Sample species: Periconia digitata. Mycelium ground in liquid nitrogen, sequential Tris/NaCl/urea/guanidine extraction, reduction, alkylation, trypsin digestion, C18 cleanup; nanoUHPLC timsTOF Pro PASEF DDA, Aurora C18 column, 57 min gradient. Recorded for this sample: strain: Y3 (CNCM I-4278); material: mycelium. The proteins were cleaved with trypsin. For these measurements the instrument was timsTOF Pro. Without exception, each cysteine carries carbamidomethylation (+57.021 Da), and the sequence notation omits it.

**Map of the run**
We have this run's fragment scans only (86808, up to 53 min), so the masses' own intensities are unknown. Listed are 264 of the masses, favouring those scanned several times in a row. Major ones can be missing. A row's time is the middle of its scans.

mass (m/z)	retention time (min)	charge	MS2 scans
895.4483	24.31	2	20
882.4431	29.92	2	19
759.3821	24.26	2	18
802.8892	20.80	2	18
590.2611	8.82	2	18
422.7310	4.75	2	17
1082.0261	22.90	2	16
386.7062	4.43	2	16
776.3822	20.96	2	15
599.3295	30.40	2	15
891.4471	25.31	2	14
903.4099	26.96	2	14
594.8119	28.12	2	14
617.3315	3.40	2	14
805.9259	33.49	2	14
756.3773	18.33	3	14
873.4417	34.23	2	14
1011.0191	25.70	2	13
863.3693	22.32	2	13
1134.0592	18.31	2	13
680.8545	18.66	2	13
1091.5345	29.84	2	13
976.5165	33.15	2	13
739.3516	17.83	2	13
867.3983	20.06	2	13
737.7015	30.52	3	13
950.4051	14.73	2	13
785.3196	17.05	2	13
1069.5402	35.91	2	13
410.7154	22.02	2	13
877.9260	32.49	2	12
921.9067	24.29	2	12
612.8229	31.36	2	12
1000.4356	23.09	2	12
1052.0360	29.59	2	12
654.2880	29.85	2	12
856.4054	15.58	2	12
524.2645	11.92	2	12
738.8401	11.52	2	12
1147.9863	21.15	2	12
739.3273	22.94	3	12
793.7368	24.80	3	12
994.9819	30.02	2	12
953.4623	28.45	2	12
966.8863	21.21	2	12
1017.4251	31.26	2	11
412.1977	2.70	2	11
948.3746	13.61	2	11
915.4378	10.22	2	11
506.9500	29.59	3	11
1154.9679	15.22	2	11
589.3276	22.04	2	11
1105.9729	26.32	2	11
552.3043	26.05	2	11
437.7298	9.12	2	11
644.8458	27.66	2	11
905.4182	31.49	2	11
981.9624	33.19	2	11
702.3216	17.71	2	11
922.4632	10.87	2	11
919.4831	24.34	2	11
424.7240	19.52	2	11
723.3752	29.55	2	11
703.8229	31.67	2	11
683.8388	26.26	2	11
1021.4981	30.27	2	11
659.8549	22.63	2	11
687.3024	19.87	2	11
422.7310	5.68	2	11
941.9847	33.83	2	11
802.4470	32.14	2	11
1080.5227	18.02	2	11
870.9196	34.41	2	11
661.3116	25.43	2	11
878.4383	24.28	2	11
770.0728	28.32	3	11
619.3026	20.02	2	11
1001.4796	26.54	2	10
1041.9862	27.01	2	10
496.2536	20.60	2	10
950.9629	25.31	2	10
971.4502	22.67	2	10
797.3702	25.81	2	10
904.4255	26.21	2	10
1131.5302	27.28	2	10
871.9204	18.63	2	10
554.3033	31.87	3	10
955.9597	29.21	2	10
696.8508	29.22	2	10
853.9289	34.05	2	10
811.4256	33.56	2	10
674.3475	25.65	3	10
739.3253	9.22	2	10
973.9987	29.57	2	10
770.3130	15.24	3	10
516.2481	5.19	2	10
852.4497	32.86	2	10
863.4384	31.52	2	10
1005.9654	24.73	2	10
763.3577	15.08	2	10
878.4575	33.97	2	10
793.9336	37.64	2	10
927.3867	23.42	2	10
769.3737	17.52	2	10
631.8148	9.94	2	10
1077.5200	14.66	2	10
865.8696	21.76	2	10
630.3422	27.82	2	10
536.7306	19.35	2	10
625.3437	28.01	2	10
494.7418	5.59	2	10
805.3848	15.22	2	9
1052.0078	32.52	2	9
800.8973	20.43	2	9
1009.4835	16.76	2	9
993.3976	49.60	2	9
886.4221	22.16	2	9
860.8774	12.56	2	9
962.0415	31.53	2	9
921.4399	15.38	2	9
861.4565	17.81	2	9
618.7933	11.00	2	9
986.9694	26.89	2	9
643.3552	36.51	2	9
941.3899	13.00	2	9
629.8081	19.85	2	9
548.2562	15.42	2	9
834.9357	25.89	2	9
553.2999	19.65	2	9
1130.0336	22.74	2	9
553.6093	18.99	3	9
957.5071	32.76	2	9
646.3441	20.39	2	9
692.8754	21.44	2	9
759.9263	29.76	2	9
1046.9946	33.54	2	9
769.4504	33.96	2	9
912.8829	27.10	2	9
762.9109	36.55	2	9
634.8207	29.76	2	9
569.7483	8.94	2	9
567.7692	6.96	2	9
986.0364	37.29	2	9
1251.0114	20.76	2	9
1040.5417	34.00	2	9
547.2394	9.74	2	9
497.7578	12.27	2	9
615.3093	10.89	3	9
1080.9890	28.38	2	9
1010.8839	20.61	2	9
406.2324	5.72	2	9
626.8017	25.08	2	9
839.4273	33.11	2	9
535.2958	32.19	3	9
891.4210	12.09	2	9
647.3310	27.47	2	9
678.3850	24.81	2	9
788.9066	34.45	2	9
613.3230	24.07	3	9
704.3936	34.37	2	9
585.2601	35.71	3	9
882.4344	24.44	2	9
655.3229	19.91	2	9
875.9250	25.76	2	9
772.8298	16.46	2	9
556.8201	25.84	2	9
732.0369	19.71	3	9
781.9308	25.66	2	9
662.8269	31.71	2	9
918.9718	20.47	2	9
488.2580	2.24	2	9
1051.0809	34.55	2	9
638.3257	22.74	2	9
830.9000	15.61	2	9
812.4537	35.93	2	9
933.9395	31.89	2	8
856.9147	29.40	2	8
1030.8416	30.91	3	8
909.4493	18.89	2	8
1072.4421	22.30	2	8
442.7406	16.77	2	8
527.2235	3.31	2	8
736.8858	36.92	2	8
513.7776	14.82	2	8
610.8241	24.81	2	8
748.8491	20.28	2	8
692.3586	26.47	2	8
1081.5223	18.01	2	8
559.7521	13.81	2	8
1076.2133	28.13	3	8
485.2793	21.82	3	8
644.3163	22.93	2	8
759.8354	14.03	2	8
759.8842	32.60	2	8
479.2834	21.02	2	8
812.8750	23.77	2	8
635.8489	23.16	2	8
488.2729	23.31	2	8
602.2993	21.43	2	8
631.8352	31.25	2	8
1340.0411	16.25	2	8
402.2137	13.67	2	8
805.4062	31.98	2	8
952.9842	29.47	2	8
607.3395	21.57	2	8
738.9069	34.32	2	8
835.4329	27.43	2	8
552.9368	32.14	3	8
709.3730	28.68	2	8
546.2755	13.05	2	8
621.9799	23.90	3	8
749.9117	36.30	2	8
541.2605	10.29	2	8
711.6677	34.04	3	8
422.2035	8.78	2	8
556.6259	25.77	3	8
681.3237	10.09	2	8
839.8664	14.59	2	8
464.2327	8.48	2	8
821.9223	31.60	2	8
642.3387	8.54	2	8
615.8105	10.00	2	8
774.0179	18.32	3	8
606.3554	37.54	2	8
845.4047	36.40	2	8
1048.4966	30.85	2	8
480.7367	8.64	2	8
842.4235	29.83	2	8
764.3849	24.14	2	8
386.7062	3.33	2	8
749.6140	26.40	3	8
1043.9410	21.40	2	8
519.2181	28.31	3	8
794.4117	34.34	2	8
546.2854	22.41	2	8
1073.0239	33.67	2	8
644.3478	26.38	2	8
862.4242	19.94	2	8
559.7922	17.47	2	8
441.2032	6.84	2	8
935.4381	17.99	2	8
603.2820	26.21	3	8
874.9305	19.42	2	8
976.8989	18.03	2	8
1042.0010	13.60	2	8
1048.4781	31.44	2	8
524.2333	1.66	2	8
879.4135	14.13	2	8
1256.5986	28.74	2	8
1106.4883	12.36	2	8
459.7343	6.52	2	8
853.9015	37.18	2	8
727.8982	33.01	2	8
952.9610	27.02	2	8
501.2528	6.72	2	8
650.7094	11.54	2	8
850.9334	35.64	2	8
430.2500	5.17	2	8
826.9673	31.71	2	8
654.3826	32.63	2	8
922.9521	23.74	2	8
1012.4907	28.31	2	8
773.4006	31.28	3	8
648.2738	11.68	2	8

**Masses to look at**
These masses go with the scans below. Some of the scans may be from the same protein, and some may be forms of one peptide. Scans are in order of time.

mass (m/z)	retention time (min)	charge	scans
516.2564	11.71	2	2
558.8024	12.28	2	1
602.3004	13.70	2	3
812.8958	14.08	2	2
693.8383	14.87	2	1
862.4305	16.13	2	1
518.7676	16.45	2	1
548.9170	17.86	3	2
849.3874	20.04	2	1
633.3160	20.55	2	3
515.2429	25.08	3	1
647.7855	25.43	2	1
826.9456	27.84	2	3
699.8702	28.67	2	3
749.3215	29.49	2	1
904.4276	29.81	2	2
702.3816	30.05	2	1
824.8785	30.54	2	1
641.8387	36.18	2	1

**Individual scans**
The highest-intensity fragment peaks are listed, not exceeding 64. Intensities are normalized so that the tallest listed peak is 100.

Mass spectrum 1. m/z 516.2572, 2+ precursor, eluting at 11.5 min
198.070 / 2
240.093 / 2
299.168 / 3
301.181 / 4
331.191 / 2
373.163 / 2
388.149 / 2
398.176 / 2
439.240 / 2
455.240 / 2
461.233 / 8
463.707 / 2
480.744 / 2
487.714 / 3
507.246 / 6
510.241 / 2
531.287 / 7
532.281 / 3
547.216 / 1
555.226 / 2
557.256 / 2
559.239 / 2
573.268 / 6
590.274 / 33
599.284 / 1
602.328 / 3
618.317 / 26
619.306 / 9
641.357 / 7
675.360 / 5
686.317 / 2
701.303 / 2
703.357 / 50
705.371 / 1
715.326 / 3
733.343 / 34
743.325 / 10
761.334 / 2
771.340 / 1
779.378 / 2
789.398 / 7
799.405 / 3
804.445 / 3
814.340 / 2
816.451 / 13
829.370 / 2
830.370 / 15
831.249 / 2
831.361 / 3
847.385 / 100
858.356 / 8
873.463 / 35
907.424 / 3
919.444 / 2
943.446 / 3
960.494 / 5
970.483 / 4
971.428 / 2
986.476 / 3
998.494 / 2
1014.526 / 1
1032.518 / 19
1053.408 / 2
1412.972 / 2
Assignment: ALNDSDLQR
Estimated confidence: confident, 99%
Ions assigned:
- b3, 299.168
- y8++, 480.744
- parent-H2O++, 507.246
- y4, 531.287
- y5, 618.317
- y6-H2O, 715.326
- y6, 733.343
- y7-H2O, 829.370
- y7, 847.385
- y8-NH3, 943.446

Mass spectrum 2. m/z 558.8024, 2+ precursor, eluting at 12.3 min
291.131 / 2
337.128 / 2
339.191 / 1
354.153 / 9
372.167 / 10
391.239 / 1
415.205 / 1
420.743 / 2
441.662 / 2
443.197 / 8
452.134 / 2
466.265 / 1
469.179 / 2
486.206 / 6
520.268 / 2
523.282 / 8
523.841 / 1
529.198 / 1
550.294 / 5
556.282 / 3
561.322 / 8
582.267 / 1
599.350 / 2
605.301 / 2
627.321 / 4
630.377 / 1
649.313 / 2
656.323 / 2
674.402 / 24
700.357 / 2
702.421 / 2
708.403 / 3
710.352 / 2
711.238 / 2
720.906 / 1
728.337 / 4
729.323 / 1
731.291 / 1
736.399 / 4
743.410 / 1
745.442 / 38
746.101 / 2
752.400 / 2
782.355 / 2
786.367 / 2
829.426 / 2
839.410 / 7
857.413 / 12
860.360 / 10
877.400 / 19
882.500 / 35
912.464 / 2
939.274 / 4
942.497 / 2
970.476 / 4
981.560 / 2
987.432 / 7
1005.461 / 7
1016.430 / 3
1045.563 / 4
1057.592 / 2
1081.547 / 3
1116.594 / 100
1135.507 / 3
Assignment: AYHAIATELK
Estimated confidence: confident, 99%
Ions assigned:
- b3-H2O, 354.153
- b3, 372.167
- a4, 415.205
- b4, 443.197
- y9++, 523.282
- parent-NH3++, 550.294
- b5, 556.282
- y5, 561.322
- b6, 627.321
- y6, 674.402
- b7-H2O, 710.352
- y7, 745.442
- b8-H2O, 839.410
- b8, 857.413
- y8, 882.500
- y9, 1045.563
- parent, 1116.594

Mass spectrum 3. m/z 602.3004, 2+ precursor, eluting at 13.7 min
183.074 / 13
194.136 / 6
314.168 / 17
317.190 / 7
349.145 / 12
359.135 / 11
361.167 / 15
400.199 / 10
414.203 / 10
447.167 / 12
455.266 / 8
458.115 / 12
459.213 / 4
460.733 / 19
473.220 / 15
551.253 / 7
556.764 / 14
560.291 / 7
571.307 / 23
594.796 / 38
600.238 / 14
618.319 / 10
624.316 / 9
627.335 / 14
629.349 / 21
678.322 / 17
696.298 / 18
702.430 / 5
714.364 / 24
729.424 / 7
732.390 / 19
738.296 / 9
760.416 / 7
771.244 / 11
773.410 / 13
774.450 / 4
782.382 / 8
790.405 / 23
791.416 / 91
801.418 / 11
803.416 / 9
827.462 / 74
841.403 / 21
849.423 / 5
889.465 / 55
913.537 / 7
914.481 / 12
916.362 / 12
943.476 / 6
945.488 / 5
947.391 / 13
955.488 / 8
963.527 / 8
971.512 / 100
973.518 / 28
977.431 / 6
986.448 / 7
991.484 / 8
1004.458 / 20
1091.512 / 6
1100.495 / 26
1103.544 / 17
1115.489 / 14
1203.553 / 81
Assignment: TMGSLSATPNPK
Estimated confidence: probable, 90%
Ions assigned:
- y6++, 314.168
- b4-H2O, 359.135
- y4, 455.266
- y6, 627.335
- y7, 714.364
- y8, 827.462
- y9, 914.481
- y10, 971.512

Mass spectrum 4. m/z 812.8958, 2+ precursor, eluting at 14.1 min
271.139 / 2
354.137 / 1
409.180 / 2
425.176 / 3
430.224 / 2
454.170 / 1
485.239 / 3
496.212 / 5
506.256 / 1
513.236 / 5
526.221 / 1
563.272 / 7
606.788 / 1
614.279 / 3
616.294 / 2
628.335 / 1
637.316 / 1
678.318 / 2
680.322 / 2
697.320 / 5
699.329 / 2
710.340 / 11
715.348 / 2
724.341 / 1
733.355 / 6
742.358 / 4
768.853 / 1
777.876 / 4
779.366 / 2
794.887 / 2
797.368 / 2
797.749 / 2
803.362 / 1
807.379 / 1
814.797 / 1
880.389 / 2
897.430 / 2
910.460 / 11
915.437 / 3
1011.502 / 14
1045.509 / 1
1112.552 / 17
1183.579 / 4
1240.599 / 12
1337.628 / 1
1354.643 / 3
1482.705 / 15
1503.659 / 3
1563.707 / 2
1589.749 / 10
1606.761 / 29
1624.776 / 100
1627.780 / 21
Assignment: AAQNGATTVTFGGGASSK
Estimated confidence: confident, 99%
Ions assigned:
- b3, 271.139
- b5-NH3, 425.176
- a6, 485.239
- b6-NH3, 496.212
- y6, 506.256
- b6, 513.236
- y7, 563.272
- b7, 614.279
- b8-H2O, 697.320
- y8, 710.340
- b8, 715.348
- y16-NH3++, 733.355
- y17-NH3++, 768.853
- b9-NH3, 797.368
- b10-H2O, 897.430
- y10, 910.460
- b10, 915.437
- y11, 1011.502
- b11-NH3, 1045.509
- y12, 1112.552
- y13, 1183.579
- y14, 1240.599
- y15-NH3, 1337.628
- y15, 1354.643
- y16, 1482.705
- parent, 1624.776

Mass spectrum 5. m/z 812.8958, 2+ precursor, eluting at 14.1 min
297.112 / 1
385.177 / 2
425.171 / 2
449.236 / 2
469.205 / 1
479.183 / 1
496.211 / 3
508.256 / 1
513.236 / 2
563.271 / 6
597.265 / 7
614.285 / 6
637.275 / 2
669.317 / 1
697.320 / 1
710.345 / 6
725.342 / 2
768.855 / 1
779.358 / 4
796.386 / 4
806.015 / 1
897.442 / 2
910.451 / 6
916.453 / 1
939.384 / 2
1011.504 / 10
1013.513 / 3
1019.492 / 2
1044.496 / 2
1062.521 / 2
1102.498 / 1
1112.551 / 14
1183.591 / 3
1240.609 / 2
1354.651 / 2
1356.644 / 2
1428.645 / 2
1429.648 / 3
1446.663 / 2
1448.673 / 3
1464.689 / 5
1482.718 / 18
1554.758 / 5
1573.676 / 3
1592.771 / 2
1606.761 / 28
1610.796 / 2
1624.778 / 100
Same precursor as scan 4 and at about the same time. Recurring here: scan 4's y8, y10, y11, y12, y13, y14, y15 and y16.
Assignment: AAQNGATTVTFGGGASSK
Estimated confidence: confident, 99%
Ions assigned:
- b4, 385.177
- b5-NH3, 425.171
- y5, 449.236
- b6-NH3, 496.211
- b6, 513.236
- y7, 563.271
- b7-NH3, 597.265
- b7, 614.285
- y15-NH3++, 669.317
- b8-H2O, 697.320
- y8, 710.345
- y17-NH3++, 768.855
- b9-H2O, 796.386
- b10-H2O, 897.442
- y10, 910.451
- y11, 1011.504
- b11-H2O, 1044.496
- b11, 1062.521
- b12-NH3, 1102.498
- y12, 1112.551
- y13, 1183.591
- y14, 1240.609
- y15, 1354.651
- y16-H2O, 1464.689
- y16, 1482.718
- parent, 1624.778

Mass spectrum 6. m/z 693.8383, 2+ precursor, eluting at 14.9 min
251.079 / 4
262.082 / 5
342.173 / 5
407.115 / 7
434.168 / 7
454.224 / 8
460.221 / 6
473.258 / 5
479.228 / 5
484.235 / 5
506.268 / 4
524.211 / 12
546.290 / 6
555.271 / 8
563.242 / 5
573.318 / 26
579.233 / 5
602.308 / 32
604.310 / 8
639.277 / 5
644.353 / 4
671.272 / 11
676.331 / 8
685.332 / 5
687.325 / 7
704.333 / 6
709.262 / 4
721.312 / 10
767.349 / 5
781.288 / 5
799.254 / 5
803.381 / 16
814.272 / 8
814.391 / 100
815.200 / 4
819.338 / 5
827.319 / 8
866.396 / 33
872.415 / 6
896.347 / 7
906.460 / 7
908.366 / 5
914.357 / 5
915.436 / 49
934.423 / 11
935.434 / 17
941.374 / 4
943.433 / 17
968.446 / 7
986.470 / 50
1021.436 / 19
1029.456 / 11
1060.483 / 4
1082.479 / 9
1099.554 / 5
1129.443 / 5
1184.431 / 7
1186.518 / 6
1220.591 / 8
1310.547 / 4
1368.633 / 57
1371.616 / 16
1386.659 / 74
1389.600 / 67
Assignment: EASLATPDPPSSSK
Estimated confidence: probable, 90%
Ions assigned:
- b5-H2O, 454.224
- b6-H2O, 555.271
- y6, 602.308
- b8-H2O, 767.349
- y8, 814.391
- y9, 915.436
- y10, 986.470
- y11, 1099.554
- parent, 1386.659

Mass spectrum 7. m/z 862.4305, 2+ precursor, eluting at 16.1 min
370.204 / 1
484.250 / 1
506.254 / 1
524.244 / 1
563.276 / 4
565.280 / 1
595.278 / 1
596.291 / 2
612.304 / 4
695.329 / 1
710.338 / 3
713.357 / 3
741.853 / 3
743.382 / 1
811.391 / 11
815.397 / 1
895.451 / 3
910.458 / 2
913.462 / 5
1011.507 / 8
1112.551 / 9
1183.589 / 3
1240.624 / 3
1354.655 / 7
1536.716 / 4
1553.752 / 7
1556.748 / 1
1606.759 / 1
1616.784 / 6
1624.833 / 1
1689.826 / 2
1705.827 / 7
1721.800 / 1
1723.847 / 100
Relative to scan 4, the neutral mass is about 99.07 Da heavier. Shared peaks include scan 4's y7, y8, y10, y11, y12, y13, y14 and y15. Shifted by that mass: that scan's b3 to 370.204 (b4 here), b6 to 612.304 (b7 here), b7 to 713.357 (b8 here).
Assignment: VAAQNGATTVTFGGGASSK
Estimated confidence: confident, 99%
Ions assigned:
- b4, 370.204
- b5, 484.250
- y6, 506.254
- b6-NH3, 524.244
- y7, 563.276
- b7-NH3, 595.278
- b7, 612.304
- y8, 710.338
- b8, 713.357
- y16++, 741.853
- y9, 811.391
- b10-H2O, 895.451
- y10, 910.458
- b10, 913.462
- y11, 1011.507
- y12, 1112.551
- y13, 1183.589
- y14, 1240.624
- y15, 1354.655
- y17-NH3, 1536.716
- y17, 1553.752
- y18-H2O, 1606.759
- parent, 1723.847

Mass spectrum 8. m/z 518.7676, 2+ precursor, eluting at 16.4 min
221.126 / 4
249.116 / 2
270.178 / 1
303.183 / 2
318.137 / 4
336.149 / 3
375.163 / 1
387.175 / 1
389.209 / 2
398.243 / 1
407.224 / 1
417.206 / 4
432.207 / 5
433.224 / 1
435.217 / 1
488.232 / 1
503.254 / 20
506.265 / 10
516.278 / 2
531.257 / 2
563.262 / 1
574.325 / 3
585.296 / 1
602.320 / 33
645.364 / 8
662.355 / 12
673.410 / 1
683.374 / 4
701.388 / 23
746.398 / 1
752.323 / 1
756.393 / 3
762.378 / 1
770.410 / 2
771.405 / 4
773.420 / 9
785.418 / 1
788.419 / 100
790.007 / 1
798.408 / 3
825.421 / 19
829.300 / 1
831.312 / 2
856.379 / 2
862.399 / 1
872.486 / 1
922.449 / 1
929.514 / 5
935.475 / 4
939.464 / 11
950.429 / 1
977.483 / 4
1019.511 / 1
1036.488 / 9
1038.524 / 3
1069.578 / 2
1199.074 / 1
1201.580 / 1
Assignment: TFSVVAEQR
Estimated confidence: confident, 99%
Ions assigned:
- a2, 221.126
- int VVA, 270.178
- b3-H2O, 318.137
- b3, 336.149
- a4, 407.224
- b4-H2O, 417.206
- b4, 435.217
- y4, 503.254
- b5-H2O, 516.278
- y5-NH3, 585.296
- y5, 602.320
- y6-H2O, 683.374
- y6, 701.388
- y7-H2O, 770.410
- y7-NH3, 771.405
- y7, 788.419
- y8, 935.475

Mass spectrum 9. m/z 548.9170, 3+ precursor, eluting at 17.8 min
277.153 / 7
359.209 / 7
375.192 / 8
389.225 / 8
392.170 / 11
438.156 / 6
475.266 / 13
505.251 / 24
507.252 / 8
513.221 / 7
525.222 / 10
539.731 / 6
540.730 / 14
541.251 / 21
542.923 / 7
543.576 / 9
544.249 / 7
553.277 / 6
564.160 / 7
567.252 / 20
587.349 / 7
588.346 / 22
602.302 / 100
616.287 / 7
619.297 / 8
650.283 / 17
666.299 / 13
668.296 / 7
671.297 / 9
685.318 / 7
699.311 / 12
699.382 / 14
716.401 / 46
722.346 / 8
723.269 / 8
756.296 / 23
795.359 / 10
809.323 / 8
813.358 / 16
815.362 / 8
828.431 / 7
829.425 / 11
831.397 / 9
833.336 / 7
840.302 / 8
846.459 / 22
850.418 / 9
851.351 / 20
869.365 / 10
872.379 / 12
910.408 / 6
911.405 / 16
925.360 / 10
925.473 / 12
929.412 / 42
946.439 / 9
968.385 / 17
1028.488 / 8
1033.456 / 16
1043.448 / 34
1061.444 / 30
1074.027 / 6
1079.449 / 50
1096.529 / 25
Assignment: VGDHGTTFGGNPLGCR
Estimated confidence: confident, 99%
Ions assigned:
- y3, 392.170
- y4, 505.251
- b11-H2O++, 513.221
- parent-H2O+++, 542.923
- b6, 567.252
- y5, 602.302
- b7-H2O, 650.283
- b7, 668.296
- y6-NH3, 699.311
- y8-NH3, 813.358
- b8, 815.362
- b9, 872.379
- b10-H2O, 911.405
- b10, 929.412
- b11, 1043.448

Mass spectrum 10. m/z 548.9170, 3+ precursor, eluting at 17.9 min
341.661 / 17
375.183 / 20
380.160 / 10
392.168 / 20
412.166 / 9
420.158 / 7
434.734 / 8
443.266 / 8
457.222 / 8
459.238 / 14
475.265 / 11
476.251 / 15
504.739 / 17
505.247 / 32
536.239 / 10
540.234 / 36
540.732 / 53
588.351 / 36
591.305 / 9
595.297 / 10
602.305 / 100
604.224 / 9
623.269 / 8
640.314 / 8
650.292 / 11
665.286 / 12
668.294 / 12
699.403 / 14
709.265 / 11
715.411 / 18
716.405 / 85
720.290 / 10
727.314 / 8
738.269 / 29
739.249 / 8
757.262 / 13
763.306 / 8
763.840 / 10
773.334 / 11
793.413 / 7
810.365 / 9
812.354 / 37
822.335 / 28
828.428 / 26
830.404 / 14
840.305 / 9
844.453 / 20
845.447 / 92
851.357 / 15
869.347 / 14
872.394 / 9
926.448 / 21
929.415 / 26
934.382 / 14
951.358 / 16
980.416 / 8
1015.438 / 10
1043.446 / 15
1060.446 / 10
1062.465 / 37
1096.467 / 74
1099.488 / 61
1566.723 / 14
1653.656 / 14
Same precursor as scan 9 and at about the same time. Recurring here: that scan's b7, b9, b10, b11, y3, y4 and y5.
Assignment: VGDHGTTFGGNPLGCR
Estimated confidence: confident, 99%
Ions assigned:
- y3, 392.168
- y4, 505.247
- y5, 602.305
- b7-H2O, 650.292
- b7, 668.294
- b15-NH3++, 727.314
- y15++, 773.334
- y8, 830.404
- b9, 872.394
- b10, 929.415
- b11, 1043.446

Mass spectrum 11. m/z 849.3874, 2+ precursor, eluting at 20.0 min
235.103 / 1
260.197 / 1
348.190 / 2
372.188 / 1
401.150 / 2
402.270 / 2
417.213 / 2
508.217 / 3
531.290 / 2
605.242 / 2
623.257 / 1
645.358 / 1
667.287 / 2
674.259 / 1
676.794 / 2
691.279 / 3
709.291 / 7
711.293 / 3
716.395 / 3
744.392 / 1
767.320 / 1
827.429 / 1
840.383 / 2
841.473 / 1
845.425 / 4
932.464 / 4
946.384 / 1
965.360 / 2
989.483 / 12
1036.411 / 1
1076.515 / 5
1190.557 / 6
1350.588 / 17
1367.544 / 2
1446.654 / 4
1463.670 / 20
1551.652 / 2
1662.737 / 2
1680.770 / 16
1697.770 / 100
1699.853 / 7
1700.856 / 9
Assignment: SFICNSGSEANEAAIK
Estimated confidence: confident, 99%
Ions assigned:
- b2, 235.103
- y2, 260.197
- b3, 348.190
- y4, 402.270
- b4, 508.217
- b5-NH3, 605.242
- y6, 645.358
- y13-NH3++, 667.287
- b6-H2O, 691.279
- b6, 709.291
- y7, 716.395
- y8-H2O, 827.429
- parent-H2O++, 840.383
- y8, 845.425
- y9, 932.464
- b9-NH3, 965.360
- y10, 989.483
- b10-NH3, 1036.411
- y11, 1076.515
- y12, 1190.557
- y13, 1350.588
- b13, 1367.544
- y14-NH3, 1446.654
- y14, 1463.670
- b15, 1551.652
- parent, 1697.770

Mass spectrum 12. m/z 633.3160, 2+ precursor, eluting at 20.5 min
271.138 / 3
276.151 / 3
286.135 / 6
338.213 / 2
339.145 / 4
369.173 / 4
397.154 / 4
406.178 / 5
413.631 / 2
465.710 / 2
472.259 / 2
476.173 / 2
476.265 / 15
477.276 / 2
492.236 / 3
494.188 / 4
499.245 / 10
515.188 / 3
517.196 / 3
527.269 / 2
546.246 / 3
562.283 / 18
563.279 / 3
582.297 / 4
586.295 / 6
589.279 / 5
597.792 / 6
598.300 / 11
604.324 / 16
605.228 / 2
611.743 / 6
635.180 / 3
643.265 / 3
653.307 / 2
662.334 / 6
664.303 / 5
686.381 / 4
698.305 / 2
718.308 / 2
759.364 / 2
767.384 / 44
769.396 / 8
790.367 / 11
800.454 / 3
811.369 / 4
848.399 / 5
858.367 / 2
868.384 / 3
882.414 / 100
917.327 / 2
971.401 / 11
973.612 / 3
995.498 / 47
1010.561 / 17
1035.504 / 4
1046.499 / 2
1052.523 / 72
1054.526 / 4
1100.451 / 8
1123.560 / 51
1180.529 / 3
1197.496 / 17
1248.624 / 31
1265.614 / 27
Assignment: AAAGLDYQSIEK
Estimated confidence: confident, 99%
Ions assigned:
- b4, 271.138
- y2, 276.151
- int GLD, 286.135
- y4, 476.265
- int DYQS, 494.188
- b6, 499.245
- y10++, 562.283
- y11-NH3++, 589.279
- y11++, 597.792
- y5, 604.324
- y6, 767.384
- b8, 790.367
- y7, 882.414
- y8, 995.498
- y9-NH3, 1035.504
- y9, 1052.523
- y10, 1123.560

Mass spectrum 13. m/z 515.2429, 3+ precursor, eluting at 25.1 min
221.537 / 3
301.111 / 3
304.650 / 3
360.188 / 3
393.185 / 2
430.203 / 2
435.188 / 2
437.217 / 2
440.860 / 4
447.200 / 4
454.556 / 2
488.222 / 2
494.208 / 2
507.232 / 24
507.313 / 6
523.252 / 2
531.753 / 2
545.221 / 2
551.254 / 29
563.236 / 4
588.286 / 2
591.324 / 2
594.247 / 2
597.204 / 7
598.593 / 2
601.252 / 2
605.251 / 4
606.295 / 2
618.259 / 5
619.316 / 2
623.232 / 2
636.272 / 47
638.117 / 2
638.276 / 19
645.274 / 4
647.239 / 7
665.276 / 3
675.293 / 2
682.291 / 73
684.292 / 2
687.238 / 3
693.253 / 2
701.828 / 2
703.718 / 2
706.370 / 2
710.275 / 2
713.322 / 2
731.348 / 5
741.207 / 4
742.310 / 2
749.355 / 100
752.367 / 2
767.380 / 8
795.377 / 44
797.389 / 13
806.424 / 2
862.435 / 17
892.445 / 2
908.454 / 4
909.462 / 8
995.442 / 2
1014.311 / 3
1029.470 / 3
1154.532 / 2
Assignment: IHDANMLLENMSR
Estimated confidence: confident, 99%
Ions assigned:
- int DAN, 301.111
- y3, 393.185
- b4, 437.217
- y4, 507.232
- b5, 551.254
- y5-H2O, 618.259
- y5, 636.272
- b6-NH3, 665.276
- b6, 682.291
- y6-H2O, 731.348
- y6, 749.355
- a7, 767.380
- b7, 795.377
- y7, 862.435
- b8, 908.454

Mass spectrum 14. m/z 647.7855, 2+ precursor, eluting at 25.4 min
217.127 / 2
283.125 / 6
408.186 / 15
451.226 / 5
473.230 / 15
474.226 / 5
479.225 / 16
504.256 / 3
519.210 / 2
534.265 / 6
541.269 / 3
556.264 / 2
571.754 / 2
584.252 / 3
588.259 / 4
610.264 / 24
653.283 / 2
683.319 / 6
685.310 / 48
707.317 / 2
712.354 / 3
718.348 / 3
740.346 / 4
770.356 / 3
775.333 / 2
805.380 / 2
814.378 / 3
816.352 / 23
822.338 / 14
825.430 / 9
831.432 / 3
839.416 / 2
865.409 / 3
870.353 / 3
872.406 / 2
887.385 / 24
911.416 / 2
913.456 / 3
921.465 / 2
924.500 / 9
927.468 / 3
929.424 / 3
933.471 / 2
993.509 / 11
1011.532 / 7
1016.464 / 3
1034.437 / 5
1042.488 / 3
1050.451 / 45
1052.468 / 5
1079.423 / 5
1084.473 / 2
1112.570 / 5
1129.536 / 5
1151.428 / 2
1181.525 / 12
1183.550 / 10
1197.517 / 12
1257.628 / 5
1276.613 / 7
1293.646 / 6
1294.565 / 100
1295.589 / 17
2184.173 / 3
Assignment: PFYAMPDPDNK
Estimated confidence: confident, 99%
Ions assigned:
- b3, 408.186
- y4, 473.230
- b4, 479.225
- y5, 588.259
- b5, 610.264
- y6, 685.310
- b6, 707.317
- y7, 816.352
- b7, 822.338
- y8-NH3, 870.353
- y8, 887.385
- y9, 1050.451
- y10, 1197.517
- parent, 1294.565

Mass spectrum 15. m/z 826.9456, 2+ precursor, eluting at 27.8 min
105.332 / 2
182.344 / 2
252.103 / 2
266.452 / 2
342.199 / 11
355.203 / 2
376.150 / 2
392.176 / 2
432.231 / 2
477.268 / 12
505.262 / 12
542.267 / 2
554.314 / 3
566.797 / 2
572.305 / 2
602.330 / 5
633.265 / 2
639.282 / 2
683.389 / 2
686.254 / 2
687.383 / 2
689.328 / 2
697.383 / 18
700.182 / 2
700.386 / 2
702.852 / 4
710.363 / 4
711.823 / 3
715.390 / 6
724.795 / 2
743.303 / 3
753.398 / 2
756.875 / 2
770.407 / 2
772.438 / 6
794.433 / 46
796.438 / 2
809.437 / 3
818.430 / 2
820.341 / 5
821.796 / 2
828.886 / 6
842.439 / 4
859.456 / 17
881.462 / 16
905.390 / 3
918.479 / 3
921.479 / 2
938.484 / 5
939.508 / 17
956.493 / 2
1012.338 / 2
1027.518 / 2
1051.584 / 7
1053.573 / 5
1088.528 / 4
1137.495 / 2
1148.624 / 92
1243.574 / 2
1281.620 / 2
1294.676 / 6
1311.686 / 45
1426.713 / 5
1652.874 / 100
Assignment: IIDYPIGSPPPQEVK
Estimated confidence: confident, 99%
Ions assigned:
- b3, 342.199
- int DYP, 376.150
- int IDY, 392.176
- y8-H2O++, 432.231
- a4, 477.268
- b4, 505.262
- b5, 602.330
- y6, 697.383
- b6, 715.390
- y14++, 770.407
- b7, 772.438
- y7, 794.433
- parent-NH3++, 818.430
- b8, 859.456
- y8, 881.462
- y9-NH3, 921.479
- y9, 938.484
- b9, 956.493
- y10, 1051.584
- b10, 1053.573
- y11, 1148.624
- y12-NH3, 1294.676
- y12, 1311.686
- y13, 1426.713
- parent, 1652.874

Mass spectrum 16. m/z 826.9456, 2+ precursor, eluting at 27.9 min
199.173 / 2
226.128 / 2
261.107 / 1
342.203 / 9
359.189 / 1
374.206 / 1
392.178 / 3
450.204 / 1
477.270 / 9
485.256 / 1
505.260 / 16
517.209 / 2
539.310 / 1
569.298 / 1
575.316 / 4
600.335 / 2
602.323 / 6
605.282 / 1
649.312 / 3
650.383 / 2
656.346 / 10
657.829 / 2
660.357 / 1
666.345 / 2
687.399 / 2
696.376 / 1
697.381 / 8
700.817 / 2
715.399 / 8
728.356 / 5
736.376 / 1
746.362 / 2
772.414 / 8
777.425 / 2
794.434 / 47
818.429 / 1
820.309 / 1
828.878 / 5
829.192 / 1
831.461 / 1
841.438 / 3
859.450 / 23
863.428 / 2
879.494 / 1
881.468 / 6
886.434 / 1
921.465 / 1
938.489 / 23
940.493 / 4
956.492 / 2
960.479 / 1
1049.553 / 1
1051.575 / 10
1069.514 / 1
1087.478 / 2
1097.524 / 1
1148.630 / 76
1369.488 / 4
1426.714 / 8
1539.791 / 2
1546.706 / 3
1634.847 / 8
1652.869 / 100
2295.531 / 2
The same precursor as scan 15 and at about the same time. Recurring here: scan 15's b9, y6, y7, y8, y9, y10, y11 and y13.
Assignment: IIDYPIGSPPPQEVK
Estimated confidence: confident, 99%
Ions assigned:
- b3, 342.203
- int YPI, 374.206
- int IDY, 392.178
- a4, 477.270
- b4, 505.260
- y5, 600.335
- b5, 602.323
- y12++, 656.346
- a6, 687.399
- y6, 697.381
- b6, 715.399
- b7, 772.414
- y7-NH3, 777.425
- y7, 794.434
- parent-NH3++, 818.429
- a8, 831.461
- b8-H2O, 841.438
- b8, 859.450
- y8, 881.468
- y9-NH3, 921.465
- y9, 938.489
- b9, 956.492
- y10, 1051.575
- y11, 1148.630
- y13, 1426.714
- y14, 1539.791

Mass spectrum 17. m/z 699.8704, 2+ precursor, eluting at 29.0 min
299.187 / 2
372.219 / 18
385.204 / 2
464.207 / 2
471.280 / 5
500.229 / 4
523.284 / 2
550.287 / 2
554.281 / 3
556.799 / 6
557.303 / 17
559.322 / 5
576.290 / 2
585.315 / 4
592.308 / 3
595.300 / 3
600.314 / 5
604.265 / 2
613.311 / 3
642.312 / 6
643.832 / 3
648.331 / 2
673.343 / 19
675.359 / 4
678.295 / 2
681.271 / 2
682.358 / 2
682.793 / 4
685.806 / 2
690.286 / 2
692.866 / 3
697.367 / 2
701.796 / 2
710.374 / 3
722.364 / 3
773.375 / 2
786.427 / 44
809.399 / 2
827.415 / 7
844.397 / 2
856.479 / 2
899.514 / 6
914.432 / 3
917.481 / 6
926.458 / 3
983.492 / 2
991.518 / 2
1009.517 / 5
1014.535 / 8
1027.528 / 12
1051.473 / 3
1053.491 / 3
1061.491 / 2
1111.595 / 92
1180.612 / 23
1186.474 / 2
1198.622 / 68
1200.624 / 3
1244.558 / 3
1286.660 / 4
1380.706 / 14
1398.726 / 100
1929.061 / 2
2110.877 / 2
Assignment: LSSPDILDSVPQK
Estimated confidence: confident, 99%
Ions assigned:
- y3, 372.219
- b4, 385.204
- y4, 471.280
- b5, 500.229
- a6, 585.315
- b6-H2O, 595.300
- b6, 613.311
- y6, 673.343
- y7, 786.427
- y8, 899.514
- b10-H2O, 1009.517
- y9, 1014.535
- b10, 1027.528
- y10, 1111.595
- y11-H2O, 1180.612
- y11, 1198.622
- parent, 1398.726

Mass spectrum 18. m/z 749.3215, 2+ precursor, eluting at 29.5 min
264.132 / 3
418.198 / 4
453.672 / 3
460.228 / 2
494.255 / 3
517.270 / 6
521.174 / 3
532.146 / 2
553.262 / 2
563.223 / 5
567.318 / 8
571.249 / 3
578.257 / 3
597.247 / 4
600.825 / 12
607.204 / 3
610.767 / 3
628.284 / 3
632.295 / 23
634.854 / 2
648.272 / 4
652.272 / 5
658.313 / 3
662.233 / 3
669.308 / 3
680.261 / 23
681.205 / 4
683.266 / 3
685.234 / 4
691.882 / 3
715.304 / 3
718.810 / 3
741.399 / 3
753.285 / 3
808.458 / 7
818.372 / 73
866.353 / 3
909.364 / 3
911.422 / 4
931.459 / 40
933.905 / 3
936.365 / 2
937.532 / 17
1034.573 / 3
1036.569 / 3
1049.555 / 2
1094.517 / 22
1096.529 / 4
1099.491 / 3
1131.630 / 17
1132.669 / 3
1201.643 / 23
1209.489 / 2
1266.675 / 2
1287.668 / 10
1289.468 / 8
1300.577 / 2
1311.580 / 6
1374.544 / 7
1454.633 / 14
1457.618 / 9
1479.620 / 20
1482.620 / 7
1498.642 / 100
Assignment: GEGCYLWDVENR
Estimated confidence: confident, 99%
Ions assigned:
- y3, 418.198
- y4, 517.270
- int YLWD, 578.257
- y5, 632.295
- a6, 652.272
- b6, 680.261
- y6, 818.372
- b7, 866.353
- y7, 931.459
- y8, 1094.517
- b10, 1209.489
- y10, 1311.580

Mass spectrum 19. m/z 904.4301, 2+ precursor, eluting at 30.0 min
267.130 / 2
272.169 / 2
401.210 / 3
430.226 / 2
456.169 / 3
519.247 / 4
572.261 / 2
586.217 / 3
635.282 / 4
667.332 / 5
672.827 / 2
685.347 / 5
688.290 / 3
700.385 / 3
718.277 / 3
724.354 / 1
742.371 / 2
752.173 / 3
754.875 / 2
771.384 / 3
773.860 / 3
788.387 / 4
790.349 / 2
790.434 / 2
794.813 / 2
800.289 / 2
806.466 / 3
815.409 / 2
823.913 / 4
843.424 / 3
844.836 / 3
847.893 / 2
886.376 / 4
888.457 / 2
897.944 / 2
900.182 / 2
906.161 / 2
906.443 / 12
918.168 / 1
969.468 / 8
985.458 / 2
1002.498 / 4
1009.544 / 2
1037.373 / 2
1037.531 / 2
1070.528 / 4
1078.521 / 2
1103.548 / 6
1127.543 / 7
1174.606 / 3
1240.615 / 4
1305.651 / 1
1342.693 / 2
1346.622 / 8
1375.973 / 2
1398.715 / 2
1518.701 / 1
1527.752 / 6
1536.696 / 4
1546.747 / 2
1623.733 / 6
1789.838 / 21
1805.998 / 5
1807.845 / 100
Assignment: IANYGDATNTSWLEPR
Estimated confidence: confident, 99%
Ions assigned:
- y2, 272.169
- y3, 401.210
- b5, 519.247
- b7-NH3, 688.290
- y5, 700.385
- y15++, 847.893
- y7, 888.457
- y8-NH3, 985.458
- y8, 1002.498
- y9, 1103.548
- y10, 1174.606
- y12, 1346.622
- b14-H2O, 1518.701
- b14, 1536.696
- y14, 1623.733

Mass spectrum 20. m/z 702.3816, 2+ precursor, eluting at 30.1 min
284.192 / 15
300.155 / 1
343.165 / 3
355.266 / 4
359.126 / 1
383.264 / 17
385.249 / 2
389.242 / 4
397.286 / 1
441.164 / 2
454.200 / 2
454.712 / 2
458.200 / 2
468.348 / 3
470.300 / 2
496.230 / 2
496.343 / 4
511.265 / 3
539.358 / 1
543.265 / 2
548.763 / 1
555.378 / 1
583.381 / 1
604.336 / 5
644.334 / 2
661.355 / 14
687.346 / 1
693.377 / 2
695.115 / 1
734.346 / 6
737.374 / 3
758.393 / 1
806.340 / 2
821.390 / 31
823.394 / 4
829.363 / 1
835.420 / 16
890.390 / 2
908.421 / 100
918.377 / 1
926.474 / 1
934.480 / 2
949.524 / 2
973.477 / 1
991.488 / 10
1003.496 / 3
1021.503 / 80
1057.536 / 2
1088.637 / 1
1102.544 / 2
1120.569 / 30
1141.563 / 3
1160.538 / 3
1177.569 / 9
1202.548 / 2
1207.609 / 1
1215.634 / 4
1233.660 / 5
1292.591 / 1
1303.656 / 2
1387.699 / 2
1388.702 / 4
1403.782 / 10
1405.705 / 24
Assignment: GLLVISCGTNTLR
Estimated confidence: confident, 99%
Ions assigned:
- b3, 284.192
- a4, 355.266
- b4, 383.264
- y3, 389.242
- y8++, 454.712
- a5, 468.348
- b5, 496.343
- y9++, 511.265
- b6, 583.381
- y5, 604.336
- y6-NH3, 644.334
- y6, 661.355
- parent-H2O++, 693.377
- y7, 821.390
- y8, 908.421
- y9-H2O, 1003.496
- y9, 1021.503
- y10-H2O, 1102.544
- y10, 1120.569
- y11-H2O, 1215.634
- y11, 1233.660

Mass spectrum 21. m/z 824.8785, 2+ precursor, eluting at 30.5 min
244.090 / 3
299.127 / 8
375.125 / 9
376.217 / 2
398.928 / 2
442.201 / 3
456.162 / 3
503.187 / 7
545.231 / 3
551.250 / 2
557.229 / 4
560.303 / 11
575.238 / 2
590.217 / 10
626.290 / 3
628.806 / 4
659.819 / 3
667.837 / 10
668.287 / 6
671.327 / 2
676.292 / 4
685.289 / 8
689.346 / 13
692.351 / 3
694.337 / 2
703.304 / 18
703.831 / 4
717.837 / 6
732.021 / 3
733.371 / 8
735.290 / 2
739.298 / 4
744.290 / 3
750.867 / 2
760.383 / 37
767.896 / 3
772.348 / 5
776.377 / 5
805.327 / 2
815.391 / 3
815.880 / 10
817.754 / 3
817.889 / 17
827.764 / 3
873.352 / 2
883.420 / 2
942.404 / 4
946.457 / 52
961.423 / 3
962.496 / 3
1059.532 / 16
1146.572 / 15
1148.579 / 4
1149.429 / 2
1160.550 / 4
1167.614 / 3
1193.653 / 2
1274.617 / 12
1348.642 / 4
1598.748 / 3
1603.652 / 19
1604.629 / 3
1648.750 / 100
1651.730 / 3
Assignment: GDAMQSIWAEGEQVK
Estimated confidence: confident, 99%
Ions assigned:
- b3, 244.090
- b4, 375.125
- b5, 503.187
- y5, 560.303
- b6, 590.217
- y11-H2O++, 628.806
- y6-H2O, 671.327
- b7-H2O, 685.289
- y6, 689.346
- y12-H2O++, 694.337
- b7, 703.304
- y7, 760.383
- parent-H2O++, 815.880
- b9-H2O, 942.404
- y8, 946.457
- y9, 1059.532
- y10, 1146.572
- y11, 1274.617
- parent, 1648.750

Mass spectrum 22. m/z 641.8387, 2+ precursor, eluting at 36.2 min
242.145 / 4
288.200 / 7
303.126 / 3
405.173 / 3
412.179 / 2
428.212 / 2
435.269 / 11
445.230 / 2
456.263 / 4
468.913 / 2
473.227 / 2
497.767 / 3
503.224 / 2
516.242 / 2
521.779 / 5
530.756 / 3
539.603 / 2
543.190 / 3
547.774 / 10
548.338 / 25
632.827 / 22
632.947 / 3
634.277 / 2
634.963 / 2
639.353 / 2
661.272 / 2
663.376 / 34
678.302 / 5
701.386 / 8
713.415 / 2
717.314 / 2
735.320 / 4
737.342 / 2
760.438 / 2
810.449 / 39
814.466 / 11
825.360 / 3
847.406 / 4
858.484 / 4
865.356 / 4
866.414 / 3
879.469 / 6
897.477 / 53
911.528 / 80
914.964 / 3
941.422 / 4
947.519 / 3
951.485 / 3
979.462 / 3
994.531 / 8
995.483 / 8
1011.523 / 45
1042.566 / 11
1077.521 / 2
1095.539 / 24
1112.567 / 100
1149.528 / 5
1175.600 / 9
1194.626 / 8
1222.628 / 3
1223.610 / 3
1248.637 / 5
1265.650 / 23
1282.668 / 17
Assignment: AVTNSFDIFLR
Estimated confidence: confident, 99%
Ions assigned:
- y2, 288.200
- int TNS, 303.126
- y3, 435.269
- b5, 473.227
- y9-H2O++, 547.774
- parent-H2O++, 632.827
- y5, 663.376
- b7-H2O, 717.314
- b7, 735.320
- y6, 810.449
- y7-H2O, 879.469
- y7, 897.477
- b9, 995.483
- y8, 1011.523
- y9-NH3, 1095.539
- y9, 1112.567
- y10-NH3, 1194.626
- parent, 1282.668

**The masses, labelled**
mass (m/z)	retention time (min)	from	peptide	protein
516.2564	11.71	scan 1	ALNDSDLQR	Aspartate--tRNA ligase, cytoplasmic (A0A9W4XK82)
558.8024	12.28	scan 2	AYHAIATELK	Aspartate--tRNA ligase, cytoplasmic (A0A9W4XK82)
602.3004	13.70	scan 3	TMGSLSATPNPK	acetylornithine transaminase (A0A9W4U477)
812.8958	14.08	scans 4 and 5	AAQNGATTVTFGGGASSK	Aspartate--tRNA ligase, cytoplasmic (A0A9W4XK82)
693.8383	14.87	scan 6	EASLATPDPPSSSK	acetylornithine transaminase (A0A9W4U477)
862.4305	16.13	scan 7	VAAQNGATTVTFGGGASSK	Aspartate--tRNA ligase, cytoplasmic (A0A9W4XK82)
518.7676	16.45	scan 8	TFSVVAEQR	Aspartate--tRNA ligase, cytoplasmic (A0A9W4XK82)
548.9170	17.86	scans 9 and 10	VGDHGTTFGGNPLGCR	acetylornithine transaminase (A0A9W4U477)
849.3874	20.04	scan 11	SFICNSGSEANEAAIK	acetylornithine transaminase (A0A9W4U477)
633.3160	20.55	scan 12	AAAGLDYQSIEK	Aspartate--tRNA ligase, cytoplasmic (A0A9W4XK82)
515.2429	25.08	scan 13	IHDANMLLENMSR	Aspartate--tRNA ligase, cytoplasmic (A0A9W4XK82)
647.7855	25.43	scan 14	PFYAMPDPDNK	Aspartate--tRNA ligase, cytoplasmic (A0A9W4XK82)
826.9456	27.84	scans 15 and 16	IIDYPIGSPPPQEVK	Aspartate--tRNA ligase, cytoplasmic (A0A9W4XK82)
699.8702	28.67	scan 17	LSSPDILDSVPQK	acetylornithine transaminase (A0A9W4U477)
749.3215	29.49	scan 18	GEGCYLWDVENR	acetylornithine transaminase (A0A9W4U477)
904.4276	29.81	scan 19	IANYGDATNTSWLEPR	Aspartate--tRNA ligase, cytoplasmic (A0A9W4XK82)
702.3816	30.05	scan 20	GLLVISCGTNTLR	acetylornithine transaminase (A0A9W4U477)
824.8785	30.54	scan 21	GDAMQSIWAEGEQVK	acetylornithine transaminase (A0A9W4U477)
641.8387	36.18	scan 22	AVTNSFDIFLR	Aspartate--tRNA ligase, cytoplasmic (A0A9W4XK82)

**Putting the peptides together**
- Scans 1, 2, 4, 5, 7, 8, 12, 13, 14, 15, 16, 19 and 22: 11 peptides of Aspartate--tRNA ligase, cytoplasmic (PDIGIT_LOCUS4594, A0A9W4XK82). These scans cover residues 587-608, 619-631, 713-724, 726-741, 816-824, 832-840, 852-866, 952-970 and 988-997 of its 1041 residues.
- Scans 3, 6, 9, 10, 11, 17, 18, 20 and 21: 8 peptides of acetylornithine transaminase (PDIGIT_LOCUS1533, A0A9W4U477). These scans cover residues 82-95, 121-132, 199-214, 243-254, 378-393, 402-414, 462-474 and 494-508 of its 517 residues.